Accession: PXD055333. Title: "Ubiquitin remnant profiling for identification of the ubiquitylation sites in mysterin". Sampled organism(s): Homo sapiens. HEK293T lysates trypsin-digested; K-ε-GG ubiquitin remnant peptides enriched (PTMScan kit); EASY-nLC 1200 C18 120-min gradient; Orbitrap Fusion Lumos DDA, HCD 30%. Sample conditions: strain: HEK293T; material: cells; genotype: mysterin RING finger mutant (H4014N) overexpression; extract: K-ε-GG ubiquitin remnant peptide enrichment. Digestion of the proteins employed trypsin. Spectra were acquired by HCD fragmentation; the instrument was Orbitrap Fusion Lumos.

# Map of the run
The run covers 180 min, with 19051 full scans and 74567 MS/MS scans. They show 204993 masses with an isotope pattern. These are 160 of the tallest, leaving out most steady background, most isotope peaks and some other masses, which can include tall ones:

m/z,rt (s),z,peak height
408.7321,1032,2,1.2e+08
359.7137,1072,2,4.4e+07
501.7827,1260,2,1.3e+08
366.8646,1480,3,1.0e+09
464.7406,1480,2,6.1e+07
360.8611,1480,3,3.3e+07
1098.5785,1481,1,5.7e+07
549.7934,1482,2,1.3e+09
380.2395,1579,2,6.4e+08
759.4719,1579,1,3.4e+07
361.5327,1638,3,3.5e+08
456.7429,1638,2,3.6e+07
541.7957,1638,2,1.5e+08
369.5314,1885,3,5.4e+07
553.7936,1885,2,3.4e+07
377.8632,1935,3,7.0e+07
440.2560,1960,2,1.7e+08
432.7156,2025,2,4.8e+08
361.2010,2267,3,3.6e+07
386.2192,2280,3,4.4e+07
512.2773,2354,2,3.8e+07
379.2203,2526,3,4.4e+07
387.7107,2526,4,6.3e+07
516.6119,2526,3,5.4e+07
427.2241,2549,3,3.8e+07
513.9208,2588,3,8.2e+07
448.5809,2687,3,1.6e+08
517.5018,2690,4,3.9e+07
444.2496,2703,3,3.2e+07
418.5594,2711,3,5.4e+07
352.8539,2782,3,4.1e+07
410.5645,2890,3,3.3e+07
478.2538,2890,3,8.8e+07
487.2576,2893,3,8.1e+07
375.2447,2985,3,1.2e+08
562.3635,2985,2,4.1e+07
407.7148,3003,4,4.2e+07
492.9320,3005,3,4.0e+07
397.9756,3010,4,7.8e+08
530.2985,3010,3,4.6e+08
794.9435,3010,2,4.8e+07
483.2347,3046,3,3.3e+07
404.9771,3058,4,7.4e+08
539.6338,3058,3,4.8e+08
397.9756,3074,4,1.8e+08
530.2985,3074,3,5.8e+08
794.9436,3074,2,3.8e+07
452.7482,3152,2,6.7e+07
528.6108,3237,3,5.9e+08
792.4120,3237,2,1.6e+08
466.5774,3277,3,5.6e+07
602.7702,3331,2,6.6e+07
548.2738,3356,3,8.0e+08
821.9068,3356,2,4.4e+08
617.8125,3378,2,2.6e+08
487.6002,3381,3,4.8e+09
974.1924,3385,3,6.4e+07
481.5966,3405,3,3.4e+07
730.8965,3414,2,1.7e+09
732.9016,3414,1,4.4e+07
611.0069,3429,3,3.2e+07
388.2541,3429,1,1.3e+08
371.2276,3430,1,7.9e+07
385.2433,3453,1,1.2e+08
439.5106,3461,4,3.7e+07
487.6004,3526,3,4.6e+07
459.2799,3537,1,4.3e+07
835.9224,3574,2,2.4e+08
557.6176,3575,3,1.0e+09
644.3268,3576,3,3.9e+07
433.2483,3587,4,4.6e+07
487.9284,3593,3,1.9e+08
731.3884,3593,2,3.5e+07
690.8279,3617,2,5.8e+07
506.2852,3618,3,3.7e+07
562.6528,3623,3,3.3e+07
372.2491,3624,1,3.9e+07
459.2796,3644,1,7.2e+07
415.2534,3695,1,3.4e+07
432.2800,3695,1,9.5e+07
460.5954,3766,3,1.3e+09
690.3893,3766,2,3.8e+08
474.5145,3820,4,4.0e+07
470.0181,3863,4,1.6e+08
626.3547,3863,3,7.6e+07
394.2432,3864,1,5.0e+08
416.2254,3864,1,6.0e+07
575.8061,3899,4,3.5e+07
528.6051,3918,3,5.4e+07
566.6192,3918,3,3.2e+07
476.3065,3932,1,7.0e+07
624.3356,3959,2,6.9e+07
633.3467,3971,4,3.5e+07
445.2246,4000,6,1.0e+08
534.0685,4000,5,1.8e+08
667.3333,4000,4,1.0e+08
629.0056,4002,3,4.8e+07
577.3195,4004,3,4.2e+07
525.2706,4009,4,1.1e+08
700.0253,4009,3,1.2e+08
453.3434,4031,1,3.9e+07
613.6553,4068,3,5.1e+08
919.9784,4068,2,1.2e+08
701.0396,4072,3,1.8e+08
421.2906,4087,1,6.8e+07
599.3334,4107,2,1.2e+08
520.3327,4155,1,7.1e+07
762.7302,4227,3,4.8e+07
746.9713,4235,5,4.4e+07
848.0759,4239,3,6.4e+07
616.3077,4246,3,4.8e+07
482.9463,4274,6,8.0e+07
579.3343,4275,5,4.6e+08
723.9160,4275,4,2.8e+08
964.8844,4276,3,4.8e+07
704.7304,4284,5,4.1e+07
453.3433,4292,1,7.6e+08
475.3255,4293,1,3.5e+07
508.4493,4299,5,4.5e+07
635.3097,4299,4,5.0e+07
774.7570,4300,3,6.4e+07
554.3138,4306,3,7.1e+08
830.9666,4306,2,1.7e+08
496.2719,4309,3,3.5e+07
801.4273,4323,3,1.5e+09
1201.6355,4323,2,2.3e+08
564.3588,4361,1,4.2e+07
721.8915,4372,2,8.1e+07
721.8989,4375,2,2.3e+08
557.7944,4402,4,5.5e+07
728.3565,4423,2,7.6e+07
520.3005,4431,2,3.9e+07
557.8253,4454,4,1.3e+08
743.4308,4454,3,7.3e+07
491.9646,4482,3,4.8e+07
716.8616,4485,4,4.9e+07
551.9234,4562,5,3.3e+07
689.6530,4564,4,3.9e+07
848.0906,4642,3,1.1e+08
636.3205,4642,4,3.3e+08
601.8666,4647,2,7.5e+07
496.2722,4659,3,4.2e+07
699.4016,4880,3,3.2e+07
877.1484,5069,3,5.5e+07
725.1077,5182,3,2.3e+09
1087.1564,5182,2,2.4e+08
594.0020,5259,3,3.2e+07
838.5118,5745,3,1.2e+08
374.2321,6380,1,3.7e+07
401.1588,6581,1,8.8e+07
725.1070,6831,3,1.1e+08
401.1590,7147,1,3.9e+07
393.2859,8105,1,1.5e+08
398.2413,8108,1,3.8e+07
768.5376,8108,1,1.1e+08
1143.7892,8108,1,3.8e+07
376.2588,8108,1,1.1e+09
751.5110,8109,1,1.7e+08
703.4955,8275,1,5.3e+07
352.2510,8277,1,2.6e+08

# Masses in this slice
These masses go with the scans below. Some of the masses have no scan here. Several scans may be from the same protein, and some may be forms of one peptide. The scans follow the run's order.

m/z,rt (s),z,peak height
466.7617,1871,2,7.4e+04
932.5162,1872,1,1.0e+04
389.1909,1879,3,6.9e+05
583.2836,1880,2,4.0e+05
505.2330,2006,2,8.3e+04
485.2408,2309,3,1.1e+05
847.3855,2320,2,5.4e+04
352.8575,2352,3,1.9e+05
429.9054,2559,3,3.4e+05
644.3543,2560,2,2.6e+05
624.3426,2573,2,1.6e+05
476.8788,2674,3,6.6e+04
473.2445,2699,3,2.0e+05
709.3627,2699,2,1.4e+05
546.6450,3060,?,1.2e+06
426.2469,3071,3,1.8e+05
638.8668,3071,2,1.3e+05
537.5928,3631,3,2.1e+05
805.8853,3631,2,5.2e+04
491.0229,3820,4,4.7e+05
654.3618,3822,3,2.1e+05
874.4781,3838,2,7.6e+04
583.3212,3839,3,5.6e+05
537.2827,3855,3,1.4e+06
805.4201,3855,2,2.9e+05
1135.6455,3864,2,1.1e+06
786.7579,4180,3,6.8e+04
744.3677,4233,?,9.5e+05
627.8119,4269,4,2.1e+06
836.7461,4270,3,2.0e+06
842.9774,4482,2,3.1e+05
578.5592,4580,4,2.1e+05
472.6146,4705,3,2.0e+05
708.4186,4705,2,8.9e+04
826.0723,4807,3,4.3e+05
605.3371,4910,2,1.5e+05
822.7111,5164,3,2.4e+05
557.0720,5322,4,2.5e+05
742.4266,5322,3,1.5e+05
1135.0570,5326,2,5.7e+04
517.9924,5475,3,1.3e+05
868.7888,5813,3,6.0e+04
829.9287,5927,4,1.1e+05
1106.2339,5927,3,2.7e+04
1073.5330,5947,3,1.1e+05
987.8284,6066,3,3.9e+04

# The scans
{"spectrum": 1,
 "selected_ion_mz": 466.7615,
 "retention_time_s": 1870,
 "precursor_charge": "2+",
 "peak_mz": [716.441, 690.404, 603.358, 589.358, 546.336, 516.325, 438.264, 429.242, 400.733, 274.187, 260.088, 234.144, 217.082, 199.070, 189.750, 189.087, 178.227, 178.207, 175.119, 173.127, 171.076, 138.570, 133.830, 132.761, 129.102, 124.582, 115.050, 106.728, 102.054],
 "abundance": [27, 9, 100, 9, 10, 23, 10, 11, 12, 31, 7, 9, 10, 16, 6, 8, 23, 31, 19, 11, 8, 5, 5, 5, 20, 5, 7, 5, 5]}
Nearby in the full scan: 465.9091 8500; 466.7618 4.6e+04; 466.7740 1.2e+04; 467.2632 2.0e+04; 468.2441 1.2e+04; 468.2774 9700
Peak labels:
175.119: y1
274.187: y2
516.325: y3
603.358: y4
716.441: y5
217.082: b2
199.070: b2-H2O
102.054: a1
189.087: a2
429.242: int. SK[+114.0429]V
Call: ESISK[+114.0429]VR - 99%
Protein: Importin-9 (IPO9, Q96P70)

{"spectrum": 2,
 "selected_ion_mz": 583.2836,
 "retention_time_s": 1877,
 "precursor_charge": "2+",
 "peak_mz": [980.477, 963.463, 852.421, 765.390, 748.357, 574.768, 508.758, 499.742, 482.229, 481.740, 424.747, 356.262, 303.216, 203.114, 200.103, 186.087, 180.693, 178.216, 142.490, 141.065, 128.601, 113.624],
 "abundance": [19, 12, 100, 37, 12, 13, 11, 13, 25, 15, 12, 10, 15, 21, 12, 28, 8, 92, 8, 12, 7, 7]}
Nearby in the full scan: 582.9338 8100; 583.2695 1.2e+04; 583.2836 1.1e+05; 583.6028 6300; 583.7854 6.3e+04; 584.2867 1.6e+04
Peak labels:
303.216: y2
765.390: y6
852.421: y7
980.477: y8
186.087: b3
748.357: y6-NH3
963.463: y8-NH3
481.740: y8-H2O++
482.229: y8-NH3++
574.768: precursor-NH3++
200.103: int. AQ
Call: GGAQSGEFEKR - 90%
Protein: Adenomatous polyposis coli protein (APC, P25054)

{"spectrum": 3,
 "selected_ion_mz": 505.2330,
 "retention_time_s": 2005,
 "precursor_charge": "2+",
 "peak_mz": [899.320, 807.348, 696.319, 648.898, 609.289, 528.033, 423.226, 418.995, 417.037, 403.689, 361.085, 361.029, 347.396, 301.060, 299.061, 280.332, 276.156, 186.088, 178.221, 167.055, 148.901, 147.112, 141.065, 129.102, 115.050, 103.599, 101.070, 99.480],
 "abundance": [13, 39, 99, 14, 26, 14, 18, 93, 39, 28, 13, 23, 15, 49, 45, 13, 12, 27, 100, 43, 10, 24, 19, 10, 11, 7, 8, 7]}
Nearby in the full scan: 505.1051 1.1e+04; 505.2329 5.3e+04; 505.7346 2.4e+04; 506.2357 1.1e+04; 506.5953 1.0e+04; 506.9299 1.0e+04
Relative to scan 2, the neutral mass is about 156.10 Da lighter. The peaks in common include that scan's b3. Moved by the same mass: scan 2's y2 to 147.112 (y1 here), y6 to 609.289 (y5 here), y7 to 696.319 (y6 here).
Peak labels:
147.112: y1
276.156: y2
423.226: y3
609.289: y5
696.319: y6
115.050: b2
186.088: b3
129.102: y1-H2O
807.348: y7-NH3
403.689: y7-H2O++
101.070: imm(Q)
Call: GGAQSGEFEK - 99%
Protein: Adenomatous polyposis coli protein (APC, P25054)

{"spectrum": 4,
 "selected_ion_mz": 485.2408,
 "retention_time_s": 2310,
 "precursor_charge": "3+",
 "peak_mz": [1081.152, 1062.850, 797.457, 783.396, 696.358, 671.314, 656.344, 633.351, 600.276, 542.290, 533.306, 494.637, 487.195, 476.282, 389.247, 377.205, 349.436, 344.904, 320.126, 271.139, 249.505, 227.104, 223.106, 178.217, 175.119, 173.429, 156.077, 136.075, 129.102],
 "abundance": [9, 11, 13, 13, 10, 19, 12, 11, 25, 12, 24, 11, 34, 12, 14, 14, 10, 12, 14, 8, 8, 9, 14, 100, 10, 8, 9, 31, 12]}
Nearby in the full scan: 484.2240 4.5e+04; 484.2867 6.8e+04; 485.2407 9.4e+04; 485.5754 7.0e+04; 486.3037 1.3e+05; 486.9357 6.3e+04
Peak labels:
389.247: y2
476.282: y3
533.306: y4
696.358: y5
783.396: y6
487.195: b4
600.276: b5
671.314: b6
129.102: y1-H2O
136.075: imm(Y)
Call: HADYIASYGSK[+114.0429]K - 95%
Protein: Geranylgeranyl transferase type-2 subunit beta (RABGGTB, P53611)

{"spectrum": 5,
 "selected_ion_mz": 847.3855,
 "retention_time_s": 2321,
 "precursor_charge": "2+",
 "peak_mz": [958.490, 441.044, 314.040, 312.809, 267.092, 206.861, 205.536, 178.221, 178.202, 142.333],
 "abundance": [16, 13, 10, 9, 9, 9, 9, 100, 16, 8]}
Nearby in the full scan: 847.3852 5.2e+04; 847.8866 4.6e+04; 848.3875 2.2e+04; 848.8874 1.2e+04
Peak labels:
958.490: y8
Call: EMDQTMAANAQK[+114.0429]NK - 50%; else EMDQTMAANAQKNK[+114.0429] - 5%
Same sequence; the site is what is uncertain.
Protein: UMP-CMP kinase (CMPK1, P30085), if the peptide is right

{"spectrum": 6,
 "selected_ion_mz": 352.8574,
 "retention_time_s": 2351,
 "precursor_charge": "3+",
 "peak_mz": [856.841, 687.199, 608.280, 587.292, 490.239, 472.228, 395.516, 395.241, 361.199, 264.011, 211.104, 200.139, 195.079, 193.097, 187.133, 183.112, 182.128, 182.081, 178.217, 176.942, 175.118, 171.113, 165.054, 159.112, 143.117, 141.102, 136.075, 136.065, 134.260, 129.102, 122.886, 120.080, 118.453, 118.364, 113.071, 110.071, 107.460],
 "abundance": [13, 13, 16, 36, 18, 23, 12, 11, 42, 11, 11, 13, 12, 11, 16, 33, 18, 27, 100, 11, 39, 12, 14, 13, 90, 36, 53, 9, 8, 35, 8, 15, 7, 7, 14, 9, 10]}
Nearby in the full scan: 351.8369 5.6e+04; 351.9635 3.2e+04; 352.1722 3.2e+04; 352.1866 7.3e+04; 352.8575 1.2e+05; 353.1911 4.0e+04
Peak labels: nothing assigned
Call: no reliable match

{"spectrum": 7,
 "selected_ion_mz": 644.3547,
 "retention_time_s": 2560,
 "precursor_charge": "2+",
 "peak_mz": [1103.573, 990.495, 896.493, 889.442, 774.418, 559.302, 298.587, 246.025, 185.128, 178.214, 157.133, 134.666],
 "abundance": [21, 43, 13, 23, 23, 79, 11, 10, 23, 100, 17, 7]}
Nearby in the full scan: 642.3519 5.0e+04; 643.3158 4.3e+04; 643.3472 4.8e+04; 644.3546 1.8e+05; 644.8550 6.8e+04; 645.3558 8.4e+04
Peak labels:
774.418: y6
889.442: y7
990.495: y8
1103.573: y9
185.128: b2
157.133: a2
Call: AIITDSVK[+114.0429]NGR - 90%
Protein: Importin-9 (IPO9, Q96P70)

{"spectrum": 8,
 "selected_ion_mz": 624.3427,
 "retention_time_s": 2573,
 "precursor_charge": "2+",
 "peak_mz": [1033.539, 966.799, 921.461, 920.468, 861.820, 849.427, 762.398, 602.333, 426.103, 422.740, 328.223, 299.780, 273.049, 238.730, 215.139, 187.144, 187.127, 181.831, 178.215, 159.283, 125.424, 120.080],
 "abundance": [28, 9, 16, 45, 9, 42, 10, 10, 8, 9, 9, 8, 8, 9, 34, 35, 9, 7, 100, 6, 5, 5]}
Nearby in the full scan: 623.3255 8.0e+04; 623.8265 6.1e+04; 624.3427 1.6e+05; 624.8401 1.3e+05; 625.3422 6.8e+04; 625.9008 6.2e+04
Peak labels:
762.398: y6
849.427: y7
920.468: y8
1033.539: y9
215.139: b2
328.223: b3
187.144: a2
Call: TLLASAC[+57.0215]K[+114.0429]AAK - 75%; else TLLASAC[+57.0215]KAAK[+114.0429] - 10%
Same sequence; the site is what is uncertain.
Protein: Elongator complex protein 2 (ELP2, Q6IA86)

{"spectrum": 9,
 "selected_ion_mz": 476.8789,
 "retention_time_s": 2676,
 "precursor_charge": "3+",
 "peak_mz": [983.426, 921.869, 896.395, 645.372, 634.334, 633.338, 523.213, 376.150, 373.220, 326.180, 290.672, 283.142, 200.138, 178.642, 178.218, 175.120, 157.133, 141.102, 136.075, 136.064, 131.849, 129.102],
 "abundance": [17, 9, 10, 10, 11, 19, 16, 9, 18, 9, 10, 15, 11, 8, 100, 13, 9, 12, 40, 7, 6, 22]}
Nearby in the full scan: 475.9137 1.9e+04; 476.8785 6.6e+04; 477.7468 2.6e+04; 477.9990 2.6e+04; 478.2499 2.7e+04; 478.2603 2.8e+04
Peak labels:
175.120: y1
523.213: y4
896.395: y6
983.426: y7
Call: ATLC[+57.0215]SMK[+114.0429]GC[+57.0215]MR - 90%
Protein: Adenomatous polyposis coli protein (APC, P25054)

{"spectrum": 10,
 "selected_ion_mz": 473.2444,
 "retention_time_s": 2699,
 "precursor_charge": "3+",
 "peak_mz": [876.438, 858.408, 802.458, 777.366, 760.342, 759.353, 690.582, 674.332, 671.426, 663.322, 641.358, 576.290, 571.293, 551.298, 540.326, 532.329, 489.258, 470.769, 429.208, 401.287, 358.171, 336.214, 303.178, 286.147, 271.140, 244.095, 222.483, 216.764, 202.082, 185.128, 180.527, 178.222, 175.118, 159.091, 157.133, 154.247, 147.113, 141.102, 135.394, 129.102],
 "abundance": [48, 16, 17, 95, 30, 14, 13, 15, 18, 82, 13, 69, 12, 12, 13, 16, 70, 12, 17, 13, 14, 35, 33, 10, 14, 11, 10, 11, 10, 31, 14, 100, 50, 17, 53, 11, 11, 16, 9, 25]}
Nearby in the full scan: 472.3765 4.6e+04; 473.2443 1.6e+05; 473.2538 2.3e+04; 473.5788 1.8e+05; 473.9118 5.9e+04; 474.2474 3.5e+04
Peak labels:
175.118: y1
303.178: y2
489.258: y3
576.290: y4
663.322: y5
777.366: y6
876.438: y7
185.128: b2
641.358: b5
759.353: y6-H2O
760.342: y6-NH3
157.133: a2
202.082: int. NS
358.171: int. DK[+114.0429]
429.208: int. ADK[+114.0429]
159.091: imm(W)
Call: LADK[+114.0429]VNSSWQR - 99%
Protein: Pyridoxal phosphate homeostasis protein (PLPBP, O94903)

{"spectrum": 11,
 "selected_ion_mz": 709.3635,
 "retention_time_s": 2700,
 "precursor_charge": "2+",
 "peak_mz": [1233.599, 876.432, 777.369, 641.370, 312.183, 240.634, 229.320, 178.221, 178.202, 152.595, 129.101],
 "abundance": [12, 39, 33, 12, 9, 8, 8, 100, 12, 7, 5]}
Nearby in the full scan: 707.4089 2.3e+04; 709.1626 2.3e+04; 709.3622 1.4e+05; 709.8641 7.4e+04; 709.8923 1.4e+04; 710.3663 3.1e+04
Same neutral mass as scan 10, in a different charge state and at about the same time. Recurring here: scan 10's b5, y6 and y7.
Peak labels:
777.369: y6
876.432: y7
1233.599: y9
641.370: b5
312.183: b5-H2O++
Call: LADK[+114.0429]VNSSWQR - 90%
Protein: Pyridoxal phosphate homeostasis protein (PLPBP, O94903)

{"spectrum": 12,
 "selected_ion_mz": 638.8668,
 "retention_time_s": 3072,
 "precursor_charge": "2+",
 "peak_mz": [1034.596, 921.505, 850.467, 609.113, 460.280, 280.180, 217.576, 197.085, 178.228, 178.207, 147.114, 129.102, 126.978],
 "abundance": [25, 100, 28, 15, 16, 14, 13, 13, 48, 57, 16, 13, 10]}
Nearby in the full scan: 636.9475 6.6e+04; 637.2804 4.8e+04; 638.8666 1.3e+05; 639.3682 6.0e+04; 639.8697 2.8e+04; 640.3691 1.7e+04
Peak labels:
147.114: y1
460.280: y4
280.180: y5++
850.467: y7
921.505: y8
1034.596: y9
129.102: y1-H2O
Call: K[+114.0429]LAYQVLAEK - 99%
Protein: Condensin complex subunit 3 (NCAPG, Q9BPX3)

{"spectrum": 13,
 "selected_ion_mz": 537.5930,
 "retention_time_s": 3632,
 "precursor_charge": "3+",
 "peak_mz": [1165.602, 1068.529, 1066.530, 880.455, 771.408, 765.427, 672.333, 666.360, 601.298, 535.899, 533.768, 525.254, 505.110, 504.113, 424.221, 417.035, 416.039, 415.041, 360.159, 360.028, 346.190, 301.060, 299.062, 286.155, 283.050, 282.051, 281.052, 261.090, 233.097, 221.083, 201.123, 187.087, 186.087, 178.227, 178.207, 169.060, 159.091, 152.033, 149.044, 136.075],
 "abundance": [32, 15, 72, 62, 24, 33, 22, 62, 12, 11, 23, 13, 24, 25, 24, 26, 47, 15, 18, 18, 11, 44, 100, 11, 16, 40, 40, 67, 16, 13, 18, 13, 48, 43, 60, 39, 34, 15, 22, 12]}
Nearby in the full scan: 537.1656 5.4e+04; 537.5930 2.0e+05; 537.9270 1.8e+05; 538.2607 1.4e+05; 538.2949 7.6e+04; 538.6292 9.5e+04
Peak labels:
424.221: y3
666.360: y4
765.427: y5
880.455: y6
1066.530: y7
533.768: y7++
1165.602: y8
186.087: b2
525.254: y7-NH3++
169.060: b2-NH3
360.159: int. MEV
136.075: imm(Y)
159.091: imm(W)
Call: GQMEVWDVK[+114.0429]NYK - 50%; else GQMEVWDVKNYK[+114.0429] - 45%
Same sequence; the site is what is uncertain.
Protein: Eukaryotic translation initiation factor 2A (EIF2A, Q9BY44)

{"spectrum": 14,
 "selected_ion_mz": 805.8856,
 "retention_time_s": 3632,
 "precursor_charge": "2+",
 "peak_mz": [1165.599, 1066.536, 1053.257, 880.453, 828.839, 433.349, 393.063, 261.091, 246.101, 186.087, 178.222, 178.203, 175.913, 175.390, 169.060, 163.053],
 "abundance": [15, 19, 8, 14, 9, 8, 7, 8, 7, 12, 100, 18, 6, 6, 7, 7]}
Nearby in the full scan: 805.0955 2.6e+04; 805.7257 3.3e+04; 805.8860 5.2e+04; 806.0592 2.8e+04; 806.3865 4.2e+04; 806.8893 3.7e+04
Peak labels:
880.453: y6
1066.536: y7
1165.599: y8
186.087: b2
169.060: b2-NH3
Call: GQMEVWDVK[+114.0429]NYK - 70%; else GQMEVWDVKNYK[+114.0429] - 20%
Same sequence; the site is what is uncertain.
Protein: Eukaryotic translation initiation factor 2A (EIF2A, Q9BY44)

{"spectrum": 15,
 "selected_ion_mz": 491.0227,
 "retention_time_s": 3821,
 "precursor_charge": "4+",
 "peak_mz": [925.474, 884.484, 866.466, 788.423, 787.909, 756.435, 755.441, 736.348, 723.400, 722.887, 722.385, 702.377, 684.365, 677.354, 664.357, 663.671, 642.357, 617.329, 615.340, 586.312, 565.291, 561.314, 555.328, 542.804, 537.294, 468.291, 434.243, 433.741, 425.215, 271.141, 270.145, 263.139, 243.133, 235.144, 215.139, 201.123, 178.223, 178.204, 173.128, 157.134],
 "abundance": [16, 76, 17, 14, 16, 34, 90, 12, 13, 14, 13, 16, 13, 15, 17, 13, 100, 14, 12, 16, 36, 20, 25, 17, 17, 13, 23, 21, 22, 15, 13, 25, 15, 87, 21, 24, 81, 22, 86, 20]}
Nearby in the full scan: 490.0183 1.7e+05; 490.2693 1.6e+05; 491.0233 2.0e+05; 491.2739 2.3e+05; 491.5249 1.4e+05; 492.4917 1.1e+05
Peak labels:
468.291: y4
555.328: y5
642.357: y6
755.441: y7
884.484: y8
542.804: y10++
263.139: b2
201.123: y2-NH3
866.466: y8-H2O
433.741: y8-H2O++
235.144: a2
215.139: int. LE-CO
243.133: int. LE
425.215: int. LSSH
434.243: y8-H2O++ M+1
Call: VYTK[+114.0429]ALSSLELSSHLAK - 99%
Protein: Condensin complex subunit 3 (NCAPG, Q9BPX3)

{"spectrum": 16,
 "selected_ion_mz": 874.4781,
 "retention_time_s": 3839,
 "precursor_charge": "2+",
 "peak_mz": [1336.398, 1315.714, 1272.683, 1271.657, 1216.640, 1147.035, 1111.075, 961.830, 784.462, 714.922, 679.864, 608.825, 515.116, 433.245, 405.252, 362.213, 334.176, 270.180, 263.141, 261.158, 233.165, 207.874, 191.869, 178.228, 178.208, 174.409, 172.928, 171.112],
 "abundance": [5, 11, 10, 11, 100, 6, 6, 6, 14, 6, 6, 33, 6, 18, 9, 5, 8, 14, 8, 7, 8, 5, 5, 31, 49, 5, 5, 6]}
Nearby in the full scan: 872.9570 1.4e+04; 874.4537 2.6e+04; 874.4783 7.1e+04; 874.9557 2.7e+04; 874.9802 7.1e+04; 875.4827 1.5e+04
Peak labels:
1216.640: y11
608.825: y11++
1315.714: y12
171.112: b2
270.180: b3
433.245: b4
405.252: a4
263.141: int. VY
334.176: int. AVY
Call: VAVYVPGSK[+114.0429]GAPSFVR - 90%
Protein: Eukaryotic translation initiation factor 2A (EIF2A, Q9BY44)

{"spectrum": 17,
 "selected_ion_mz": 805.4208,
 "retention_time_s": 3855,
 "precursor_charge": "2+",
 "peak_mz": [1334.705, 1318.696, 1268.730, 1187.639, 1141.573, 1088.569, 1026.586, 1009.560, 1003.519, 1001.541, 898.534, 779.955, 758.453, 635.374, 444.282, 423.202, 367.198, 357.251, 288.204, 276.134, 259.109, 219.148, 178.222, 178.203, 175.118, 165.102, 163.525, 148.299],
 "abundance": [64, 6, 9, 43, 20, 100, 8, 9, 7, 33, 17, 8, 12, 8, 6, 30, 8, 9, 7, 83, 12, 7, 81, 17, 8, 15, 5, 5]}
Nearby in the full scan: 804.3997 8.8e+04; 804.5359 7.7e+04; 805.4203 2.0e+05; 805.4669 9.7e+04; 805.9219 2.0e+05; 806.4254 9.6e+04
Peak labels:
175.118: y1
288.204: y2
758.453: y5
1001.541: y8
1088.569: y9
1187.639: y10
1334.705: y11
276.134: b2
423.202: b3
259.109: b2-NH3
Call: FQFVSGADEK[+114.0429]VLR - 99%
Protein: Elongator complex protein 2 (ELP2, Q6IA86)

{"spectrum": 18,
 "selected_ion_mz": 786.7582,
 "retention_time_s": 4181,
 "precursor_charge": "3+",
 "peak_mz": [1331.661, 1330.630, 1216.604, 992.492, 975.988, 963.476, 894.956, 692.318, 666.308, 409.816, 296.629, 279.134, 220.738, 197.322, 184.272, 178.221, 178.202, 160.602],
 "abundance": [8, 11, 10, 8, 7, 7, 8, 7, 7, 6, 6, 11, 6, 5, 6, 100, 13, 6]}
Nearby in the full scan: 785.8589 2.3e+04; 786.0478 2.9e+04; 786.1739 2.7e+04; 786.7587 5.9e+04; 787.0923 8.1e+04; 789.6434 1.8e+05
Peak labels:
692.318: y6
1216.604: y11
1330.630: y13
894.956: y17++
Call: MKPLVVFVLGGPGAGK[+114.0429]GTQC[+57.0215]AR with an M+1 precursor - 45%; else MK[+114.0429]PLVVFVLGGPGAGKGTQC[+57.0215]AR with an M+1 precursor - 15%
Same sequence; the site is what is uncertain.
Protein: UMP-CMP kinase (CMPK1, P30085), if the peptide is right

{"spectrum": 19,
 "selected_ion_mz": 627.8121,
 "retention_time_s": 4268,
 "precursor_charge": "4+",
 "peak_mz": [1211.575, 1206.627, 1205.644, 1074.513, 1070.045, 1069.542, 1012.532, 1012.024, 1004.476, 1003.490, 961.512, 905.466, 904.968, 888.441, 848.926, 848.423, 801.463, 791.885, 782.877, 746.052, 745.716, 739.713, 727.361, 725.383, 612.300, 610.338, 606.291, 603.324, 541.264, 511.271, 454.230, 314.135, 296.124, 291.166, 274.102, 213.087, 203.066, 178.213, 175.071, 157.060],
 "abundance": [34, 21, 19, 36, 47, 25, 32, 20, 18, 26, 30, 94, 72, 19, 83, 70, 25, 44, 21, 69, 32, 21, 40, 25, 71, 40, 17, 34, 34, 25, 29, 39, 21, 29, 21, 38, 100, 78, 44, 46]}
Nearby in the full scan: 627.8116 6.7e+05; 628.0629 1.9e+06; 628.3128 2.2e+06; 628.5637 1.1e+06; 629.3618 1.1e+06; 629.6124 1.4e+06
Peak labels:
291.166: y3
454.230: y4
541.264: y5
612.300: y6
725.383: y7
888.441: y8
1003.490: y9
1074.513: y10
1211.575: y11
606.291: y11++
727.361: y12++
791.885: y13++
848.423: y14++
904.968: y15++
961.512: y16++
1012.024: y17++
1069.542: y18++
745.716: y19+++
203.066: b2
274.102: b3
782.877: y13-H2O++
175.071: a2
213.087: int. PD
296.124: int. PDT-H2O
314.135: int. PDT
746.052: y19+++ M+1
848.926: y14++ M+1
905.466: y15++ M+1
1012.532: y17++ M+1
1070.045: y18++ M+1
Call: SDAPDTLLLEK[+114.0429]HADYIASYGSK - 99%
Protein: Geranylgeranyl transferase type-2 subunit beta (RABGGTB, P53611)

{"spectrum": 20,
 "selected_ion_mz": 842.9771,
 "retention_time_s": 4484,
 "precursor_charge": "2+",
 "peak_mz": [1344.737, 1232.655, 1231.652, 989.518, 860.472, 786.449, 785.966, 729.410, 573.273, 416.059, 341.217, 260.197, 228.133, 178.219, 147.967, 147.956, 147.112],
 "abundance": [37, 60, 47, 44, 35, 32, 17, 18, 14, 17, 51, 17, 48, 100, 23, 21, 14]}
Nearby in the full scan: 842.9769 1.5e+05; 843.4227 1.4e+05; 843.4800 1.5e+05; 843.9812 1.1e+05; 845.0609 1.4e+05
Peak labels:
147.112: y1
260.197: y2
860.472: y7
989.518: y8
1231.652: y9
1344.737: y10
729.410: y11++
786.449: y12++
228.133: b2
341.217: b3
1232.655: y9 M+1
Call: INLLK[+114.0429]ETEQLEIK - 99%
Protein: Condensin complex subunit 3 (NCAPG, Q9BPX3)

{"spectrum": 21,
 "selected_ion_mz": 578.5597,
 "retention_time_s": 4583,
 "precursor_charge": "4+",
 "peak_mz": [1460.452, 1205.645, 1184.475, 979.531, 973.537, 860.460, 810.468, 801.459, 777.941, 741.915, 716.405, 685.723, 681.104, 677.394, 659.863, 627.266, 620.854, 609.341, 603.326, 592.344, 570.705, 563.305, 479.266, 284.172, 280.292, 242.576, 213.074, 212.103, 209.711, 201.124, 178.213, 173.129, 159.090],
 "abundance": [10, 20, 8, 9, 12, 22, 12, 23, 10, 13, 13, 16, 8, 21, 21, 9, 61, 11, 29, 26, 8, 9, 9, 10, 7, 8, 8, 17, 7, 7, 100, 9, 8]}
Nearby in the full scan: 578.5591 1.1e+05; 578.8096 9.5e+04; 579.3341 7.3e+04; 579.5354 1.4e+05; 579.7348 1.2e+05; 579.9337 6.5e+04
Peak labels:
860.460: y6
973.537: y7
592.344: y9++
620.854: y10++
677.394: y11++
741.915: y12++
627.266: b6-H2O
Call: EADTVELAELGPLLEEKGK[+114.0429]R - 45%; else EADTVELAELGPLLEEK[+114.0429]GKR - 45%
Same sequence; the site is what is uncertain.
Protein: Adiponectin receptor protein 1 (ADIPOR1, Q96A54)

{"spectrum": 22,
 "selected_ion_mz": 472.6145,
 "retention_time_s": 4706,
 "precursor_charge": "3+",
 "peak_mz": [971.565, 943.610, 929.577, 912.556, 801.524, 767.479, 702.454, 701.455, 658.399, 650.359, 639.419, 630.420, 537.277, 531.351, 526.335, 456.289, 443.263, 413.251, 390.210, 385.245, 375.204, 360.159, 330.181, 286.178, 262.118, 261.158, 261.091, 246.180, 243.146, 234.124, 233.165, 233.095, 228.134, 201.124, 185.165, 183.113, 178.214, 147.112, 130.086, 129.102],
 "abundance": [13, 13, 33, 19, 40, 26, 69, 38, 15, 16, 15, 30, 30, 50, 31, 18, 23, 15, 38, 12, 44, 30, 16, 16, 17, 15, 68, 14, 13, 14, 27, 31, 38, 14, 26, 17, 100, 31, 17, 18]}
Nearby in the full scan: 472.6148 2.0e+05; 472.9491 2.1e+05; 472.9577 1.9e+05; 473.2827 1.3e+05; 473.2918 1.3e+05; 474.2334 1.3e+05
Peak labels:
147.112: y1
246.180: y2
531.351: y5
630.420: y6
701.455: y7
261.091: b2
360.159: b3
129.102: y1-H2O
130.086: y1-NH3
233.095: a2
286.178: int. TAL
385.245: int. VTAL
413.251: int. K[+114.0429]AV
526.335: int. VLK[+114.0429]A
Call: MEVLK[+114.0429]AVTALVK - 99%
Protein: Importin-9 (IPO9, Q96P70)

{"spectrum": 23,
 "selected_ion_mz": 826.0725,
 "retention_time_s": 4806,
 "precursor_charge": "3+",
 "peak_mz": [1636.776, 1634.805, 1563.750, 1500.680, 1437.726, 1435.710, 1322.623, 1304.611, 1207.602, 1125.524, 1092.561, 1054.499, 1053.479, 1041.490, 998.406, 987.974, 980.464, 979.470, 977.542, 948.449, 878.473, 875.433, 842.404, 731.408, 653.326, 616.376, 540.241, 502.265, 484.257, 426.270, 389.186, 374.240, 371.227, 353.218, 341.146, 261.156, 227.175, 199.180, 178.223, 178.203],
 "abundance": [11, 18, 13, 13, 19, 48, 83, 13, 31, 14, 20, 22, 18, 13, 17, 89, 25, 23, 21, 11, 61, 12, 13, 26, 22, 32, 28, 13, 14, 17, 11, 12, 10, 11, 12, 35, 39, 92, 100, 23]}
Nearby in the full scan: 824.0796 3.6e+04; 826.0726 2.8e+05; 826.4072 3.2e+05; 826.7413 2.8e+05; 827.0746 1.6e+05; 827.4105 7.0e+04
Peak labels:
261.156: y2
374.240: y3
616.376: y4
731.408: y5
878.473: y6
977.542: y7
1092.561: y8
1207.602: y9
1322.623: y10
1435.710: y11
1563.750: y12
1634.805: y13
987.974: y16++
1053.479: y17++
1125.524: y19++
227.175: b2
371.227: b4
502.265: b5
842.404: b8
1041.490: b10
1304.611: y10-H2O
979.470: y16-NH3++
353.218: b4-H2O
484.257: b5-H2O
199.180: a2
341.146: int. PEN
389.186: int. LGSM
540.241: int. PENAQ
653.326: int. PENAQI
Call: LLGSMPENAQIDDDVFDK[+114.0429]INK - 99%
Protein: Condensin complex subunit 3 (NCAPG, Q9BPX3)

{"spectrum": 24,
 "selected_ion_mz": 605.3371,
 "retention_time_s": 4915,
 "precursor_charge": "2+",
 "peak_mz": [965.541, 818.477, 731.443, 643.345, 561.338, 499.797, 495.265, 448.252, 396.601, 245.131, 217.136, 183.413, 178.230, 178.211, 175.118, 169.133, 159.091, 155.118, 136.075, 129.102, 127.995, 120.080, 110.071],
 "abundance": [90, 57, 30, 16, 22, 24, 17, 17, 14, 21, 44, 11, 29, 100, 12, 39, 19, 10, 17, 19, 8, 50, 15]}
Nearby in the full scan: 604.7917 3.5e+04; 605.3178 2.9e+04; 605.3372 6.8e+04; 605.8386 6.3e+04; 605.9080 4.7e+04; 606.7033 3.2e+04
Peak labels:
175.118: y1
448.252: y4
561.338: y5
731.443: y7
818.477: y8
965.541: y9
245.131: b2
217.136: a2
120.080: imm(F)
Call: LMFSGLLVSSR - 99%
Protein: Condensin complex subunit 3 (NCAPG, Q9BPX3)

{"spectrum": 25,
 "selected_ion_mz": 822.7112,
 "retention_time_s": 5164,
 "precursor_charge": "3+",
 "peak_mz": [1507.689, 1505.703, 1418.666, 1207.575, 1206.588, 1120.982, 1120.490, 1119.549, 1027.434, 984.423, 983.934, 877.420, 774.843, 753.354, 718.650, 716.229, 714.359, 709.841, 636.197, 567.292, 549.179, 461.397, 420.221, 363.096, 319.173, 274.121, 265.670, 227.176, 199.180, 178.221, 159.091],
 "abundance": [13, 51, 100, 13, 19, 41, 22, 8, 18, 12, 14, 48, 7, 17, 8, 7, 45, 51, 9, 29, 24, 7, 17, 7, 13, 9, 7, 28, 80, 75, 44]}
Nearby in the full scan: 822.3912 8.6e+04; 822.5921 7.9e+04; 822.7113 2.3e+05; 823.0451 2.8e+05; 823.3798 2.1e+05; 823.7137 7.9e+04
Peak labels:
319.173: y3
420.221: y4
567.292: y5
714.359: y6
877.420: y7
1119.549: y8
1206.588: y9
1418.666: y11
709.841: y11++
1505.703: y12
753.354: y12++
983.934: y15++
1027.434: y16++
1120.490: y17++
227.176: b2
199.180: a2
274.121: int. WS
363.096: int. SC[+57.0215]D
549.179: int. WSC[+57.0215]D
159.091: imm(W)
Call: IIWSC[+57.0215]DWSPDSK[+114.0429]YFFTGSR - 99%
Protein: Elongator complex protein 2 (ELP2, Q6IA86)

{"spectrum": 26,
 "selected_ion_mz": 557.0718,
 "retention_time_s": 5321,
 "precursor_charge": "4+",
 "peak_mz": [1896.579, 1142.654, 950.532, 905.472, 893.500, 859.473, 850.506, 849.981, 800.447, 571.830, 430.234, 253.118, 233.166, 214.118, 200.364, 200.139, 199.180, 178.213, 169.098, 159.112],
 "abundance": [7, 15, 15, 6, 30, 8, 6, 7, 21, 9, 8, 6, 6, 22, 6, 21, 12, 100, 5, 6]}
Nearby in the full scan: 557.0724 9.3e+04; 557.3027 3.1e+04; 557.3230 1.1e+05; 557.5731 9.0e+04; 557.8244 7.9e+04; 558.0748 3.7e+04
Peak labels:
859.473: y7
430.234: y7++
1142.654: y10
571.830: y10++
800.447: y13++
849.981: y14++
893.500: y15++
214.118: b2
Call: VNIISVTNK[+114.0429]GLLHSFDLLK - 90%
Protein: Eukaryotic translation initiation factor 2A (EIF2A, Q9BY44)

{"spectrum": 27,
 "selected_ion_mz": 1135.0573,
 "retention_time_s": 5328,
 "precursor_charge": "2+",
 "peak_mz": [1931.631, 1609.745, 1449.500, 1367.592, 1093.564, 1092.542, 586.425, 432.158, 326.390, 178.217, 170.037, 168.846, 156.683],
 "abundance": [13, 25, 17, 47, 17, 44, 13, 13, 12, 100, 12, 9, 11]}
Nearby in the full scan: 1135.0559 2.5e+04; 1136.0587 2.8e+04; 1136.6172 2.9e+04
Peak labels:
1092.542: y10
1367.592: y12
1609.745: y13
Call: ATIFNLK[+114.0429]C[+57.0215]DPVFDFGTGPR - 60%
Protein: Eukaryotic translation initiation factor 2A (EIF2A, Q9BY44), if the peptide is right

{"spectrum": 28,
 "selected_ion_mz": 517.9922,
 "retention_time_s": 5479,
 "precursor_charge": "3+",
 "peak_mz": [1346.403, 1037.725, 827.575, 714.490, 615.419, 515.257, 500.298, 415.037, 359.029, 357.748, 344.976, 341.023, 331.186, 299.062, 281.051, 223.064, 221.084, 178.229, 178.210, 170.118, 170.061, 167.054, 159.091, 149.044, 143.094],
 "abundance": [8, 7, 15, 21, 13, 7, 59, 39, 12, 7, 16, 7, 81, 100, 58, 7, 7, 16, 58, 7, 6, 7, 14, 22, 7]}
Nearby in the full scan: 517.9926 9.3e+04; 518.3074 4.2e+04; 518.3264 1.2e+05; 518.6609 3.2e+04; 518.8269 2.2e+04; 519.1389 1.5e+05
Peak labels:
615.419: y4
714.490: y5
357.748: y5++
827.575: y6
1037.725: y8
515.257: b4
159.091: imm(W)
Call: WTNIPLLVK[+114.0429]ILK - 85%; else WTNIPLLVKILK[+114.0429] - 5%
Same sequence; the site is what is uncertain.
Protein: Importin-9 (IPO9, Q96P70)

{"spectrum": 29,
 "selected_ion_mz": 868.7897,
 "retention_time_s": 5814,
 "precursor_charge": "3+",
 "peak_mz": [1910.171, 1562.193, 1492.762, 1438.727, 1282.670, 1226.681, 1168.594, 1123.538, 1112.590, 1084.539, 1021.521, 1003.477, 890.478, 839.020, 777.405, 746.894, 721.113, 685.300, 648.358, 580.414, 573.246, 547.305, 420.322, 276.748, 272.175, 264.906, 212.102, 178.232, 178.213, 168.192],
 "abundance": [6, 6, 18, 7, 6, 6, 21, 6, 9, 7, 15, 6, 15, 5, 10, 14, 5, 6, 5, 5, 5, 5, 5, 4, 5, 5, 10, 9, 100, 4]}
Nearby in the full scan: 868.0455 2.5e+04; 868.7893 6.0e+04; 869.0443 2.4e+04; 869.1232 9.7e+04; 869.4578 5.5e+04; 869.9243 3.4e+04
Peak labels:
547.305: y5
648.358: y6
777.405: y7
890.478: y8
1021.521: y9
1168.594: y10
1492.762: y13
746.894: y13++
1112.590: b9
Call: QNVNK[+114.0429]LMAVPNLFMLETVDSVK - 90%
Protein: Pyridoxal phosphate homeostasis protein (PLPBP, O94903)

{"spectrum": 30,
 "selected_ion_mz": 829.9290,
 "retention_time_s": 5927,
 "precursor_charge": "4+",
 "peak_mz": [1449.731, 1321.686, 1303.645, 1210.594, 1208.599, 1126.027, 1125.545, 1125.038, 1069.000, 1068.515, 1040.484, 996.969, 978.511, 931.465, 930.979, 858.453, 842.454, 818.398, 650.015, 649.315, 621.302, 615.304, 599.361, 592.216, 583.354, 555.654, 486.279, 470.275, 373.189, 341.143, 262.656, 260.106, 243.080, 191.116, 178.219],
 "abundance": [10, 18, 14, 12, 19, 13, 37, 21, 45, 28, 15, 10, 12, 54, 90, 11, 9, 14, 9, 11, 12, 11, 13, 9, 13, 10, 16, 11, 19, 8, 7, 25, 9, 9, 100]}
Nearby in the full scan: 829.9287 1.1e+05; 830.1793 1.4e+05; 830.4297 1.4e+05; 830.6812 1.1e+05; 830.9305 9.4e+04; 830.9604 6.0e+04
Peak labels:
978.511: y8
1208.599: y10
1321.686: y11
1449.731: y12
1068.515: y19++
1125.038: y20++
260.106: b2
373.189: b3
486.279: b4
599.361: b5
1303.645: y11-H2O
470.275: int. INK[+114.0429]
1125.545: y20++ M+1
Call: VC[+57.0215]LLINK[+114.0429]LLGSMPENAQIDDDVFDKINK - 90%
Protein: Condensin complex subunit 3 (NCAPG, Q9BPX3)

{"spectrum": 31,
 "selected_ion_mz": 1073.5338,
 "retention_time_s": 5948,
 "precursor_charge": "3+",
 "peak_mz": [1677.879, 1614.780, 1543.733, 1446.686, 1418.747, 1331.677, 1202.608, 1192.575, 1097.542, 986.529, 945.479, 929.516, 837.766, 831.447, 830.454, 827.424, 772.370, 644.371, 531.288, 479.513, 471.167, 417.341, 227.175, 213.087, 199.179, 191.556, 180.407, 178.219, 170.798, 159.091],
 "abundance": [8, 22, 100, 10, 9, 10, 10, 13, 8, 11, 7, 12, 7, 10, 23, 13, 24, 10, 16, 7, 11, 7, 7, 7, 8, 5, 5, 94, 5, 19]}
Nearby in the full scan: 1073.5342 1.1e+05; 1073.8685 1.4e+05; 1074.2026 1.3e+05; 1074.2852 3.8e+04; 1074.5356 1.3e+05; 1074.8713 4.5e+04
Peak labels:
531.288: y4
644.371: y5
830.454: y6
929.516: y7
986.529: y8
1202.608: y10
1331.677: y11
1446.686: y12
1543.733: y13
772.370: y13++
1614.780: y14
227.175: b2
1192.575: b10
1418.747: b12
199.179: a2
213.087: int. PD
159.091: imm(W)
Call: LLSASMDK[+114.0429]TMILWAPDEESGVWLEQVR - 99%
Protein: Elongator complex protein 2 (ELP2, Q6IA86)

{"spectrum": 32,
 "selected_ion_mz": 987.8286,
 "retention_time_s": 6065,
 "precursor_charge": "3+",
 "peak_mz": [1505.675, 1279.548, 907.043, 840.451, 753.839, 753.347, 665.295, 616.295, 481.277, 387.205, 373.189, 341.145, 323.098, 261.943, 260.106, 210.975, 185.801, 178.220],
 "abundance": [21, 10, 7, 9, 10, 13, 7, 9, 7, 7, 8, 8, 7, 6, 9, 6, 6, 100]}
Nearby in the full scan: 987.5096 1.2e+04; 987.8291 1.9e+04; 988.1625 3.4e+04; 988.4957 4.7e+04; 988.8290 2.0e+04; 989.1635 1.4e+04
Peak labels:
1505.675: y13
753.347: y13++
260.106: b2
373.189: b3
341.145: int. PEN
387.205: int. C[+57.0215]LL
Call: VC[+57.0215]LLINK[+114.0429]LLGSMPENAQIDDDVFDK - 60%
Protein: Condensin complex subunit 3 (NCAPG, Q9BPX3), if the peptide is right

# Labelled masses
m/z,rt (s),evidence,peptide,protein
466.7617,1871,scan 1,ESISK[+114.0429]VR,IPO9
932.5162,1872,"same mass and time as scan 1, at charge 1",ESISK[+114.0429]VR,IPO9
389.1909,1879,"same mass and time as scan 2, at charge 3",GGAQSGEFEKR,APC
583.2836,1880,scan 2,GGAQSGEFEKR,APC
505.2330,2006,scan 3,GGAQSGEFEK,APC
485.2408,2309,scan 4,HADYIASYGSK[+114.0429]K,RABGGTB
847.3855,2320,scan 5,EMDQTMAANAQK[+114.0429]NK (uncertain),"CMPK1, if the peptide is right"
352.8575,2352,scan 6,unknown,-
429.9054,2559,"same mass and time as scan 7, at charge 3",AIITDSVK[+114.0429]NGR,IPO9
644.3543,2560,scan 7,AIITDSVK[+114.0429]NGR,IPO9
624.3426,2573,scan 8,TLLASAC[+57.0215]K[+114.0429]AAK (site uncertain),ELP2
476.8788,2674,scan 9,ATLC[+57.0215]SMK[+114.0429]GC[+57.0215]MR,APC
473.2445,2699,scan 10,LADK[+114.0429]VNSSWQR,PLPBP
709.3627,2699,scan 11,LADK[+114.0429]VNSSWQR,PLPBP
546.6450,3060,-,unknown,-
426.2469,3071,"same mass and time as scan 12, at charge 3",K[+114.0429]LAYQVLAEK,NCAPG
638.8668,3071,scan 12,K[+114.0429]LAYQVLAEK,NCAPG
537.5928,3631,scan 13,GQMEVWDVK[+114.0429]NYK (site uncertain),EIF2A
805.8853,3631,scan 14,GQMEVWDVK[+114.0429]NYK (site uncertain),EIF2A
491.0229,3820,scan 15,VYTK[+114.0429]ALSSLELSSHLAK,NCAPG
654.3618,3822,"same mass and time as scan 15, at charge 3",VYTK[+114.0429]ALSSLELSSHLAK,NCAPG
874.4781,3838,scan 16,VAVYVPGSK[+114.0429]GAPSFVR,EIF2A
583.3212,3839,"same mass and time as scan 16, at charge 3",VAVYVPGSK[+114.0429]GAPSFVR,EIF2A
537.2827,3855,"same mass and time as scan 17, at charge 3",FQFVSGADEK[+114.0429]VLR,ELP2
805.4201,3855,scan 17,FQFVSGADEK[+114.0429]VLR,ELP2
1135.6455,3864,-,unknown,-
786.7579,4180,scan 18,MKPLVVFVLGGPGAGK[+114.0429]GTQC[+57.0215]AR with an M+1 precursor (only a guess),"CMPK1, if the peptide is right"
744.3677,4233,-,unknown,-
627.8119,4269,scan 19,SDAPDTLLLEK[+114.0429]HADYIASYGSK,RABGGTB
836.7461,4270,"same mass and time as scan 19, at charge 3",SDAPDTLLLEK[+114.0429]HADYIASYGSK,RABGGTB
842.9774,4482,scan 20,INLLK[+114.0429]ETEQLEIK,NCAPG
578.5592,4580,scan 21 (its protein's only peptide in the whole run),EADTVELAELGPLLEEKGK[+114.0429]R (site uncertain),ADIPOR1 (rests on one peptide)
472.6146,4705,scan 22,MEVLK[+114.0429]AVTALVK,IPO9
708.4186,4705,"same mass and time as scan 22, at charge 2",MEVLK[+114.0429]AVTALVK,IPO9
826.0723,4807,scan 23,LLGSMPENAQIDDDVFDK[+114.0429]INK,NCAPG
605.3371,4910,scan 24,LMFSGLLVSSR,NCAPG
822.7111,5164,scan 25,IIWSC[+57.0215]DWSPDSK[+114.0429]YFFTGSR,ELP2
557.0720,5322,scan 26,VNIISVTNK[+114.0429]GLLHSFDLLK,EIF2A
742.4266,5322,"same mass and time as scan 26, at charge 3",VNIISVTNK[+114.0429]GLLHSFDLLK,EIF2A
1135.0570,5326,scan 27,ATIFNLK[+114.0429]C[+57.0215]DPVFDFGTGPR (uncertain),"EIF2A, if the peptide is right"
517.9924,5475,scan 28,WTNIPLLVK[+114.0429]ILK (site uncertain),IPO9
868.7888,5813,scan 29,QNVNK[+114.0429]LMAVPNLFMLETVDSVK,PLPBP
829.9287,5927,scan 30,VC[+57.0215]LLINK[+114.0429]LLGSMPENAQIDDDVFDKINK,NCAPG
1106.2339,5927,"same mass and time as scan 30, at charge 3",VC[+57.0215]LLINK[+114.0429]LLGSMPENAQIDDDVFDKINK,NCAPG
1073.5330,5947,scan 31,LLSASMDK[+114.0429]TMILWAPDEESGVWLEQVR,ELP2
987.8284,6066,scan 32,VC[+57.0215]LLINK[+114.0429]LLGSMPENAQIDDDVFDK (uncertain),"NCAPG, if the peptide is right"

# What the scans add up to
- Scans 1, 7, 22 and 28: 4 peptides of Importin-9 (IPO9, Q96P70). These scans cover residues 119-125, 266-277, 459-469 and 908-919 of its 1041 residues.
- Scans 2, 3 and 9: 3 peptides of Adenomatous polyposis coli protein (APC, P25054). These scans cover residues 517-527 and 1677-1687 of its 2843 residues.
- Scans 4 and 19: 2 peptides of Geranylgeranyl transferase type-2 subunit beta (RABGGTB, P53611). These scans cover residues 12-34 of its 331 residues.
- Scans 8, 17, 25 and 31: 4 peptides of Elongator complex protein 2 (ELP2, Q6IA86). These scans cover residues 307-333, 450-462, 580-590 and 671-689 of its 826 residues.
- Scans 10, 11 and 29: 2 peptides of Pyridoxal phosphate homeostasis protein (PLPBP, O94903). These scans cover residues 100-132 of its 275 residues.
- Scans 12, 15, 20, 23, 24 and 30: 6 peptides of Condensin complex subunit 3 (NCAPG, Q9BPX3). These scans cover residues 118-145, 226-235, 533-545, 718-728 and 849-865 of its 1015 residues. Scan 32 may belong here too.
- Scans 13, 14, 16 and 26: 3 peptides of Eukaryotic translation initiation factor 2A (EIF2A, Q9BY44). These scans cover residues 59-77, 184-199 and 339-350 of its 585 residues. Scan 27 may belong here too.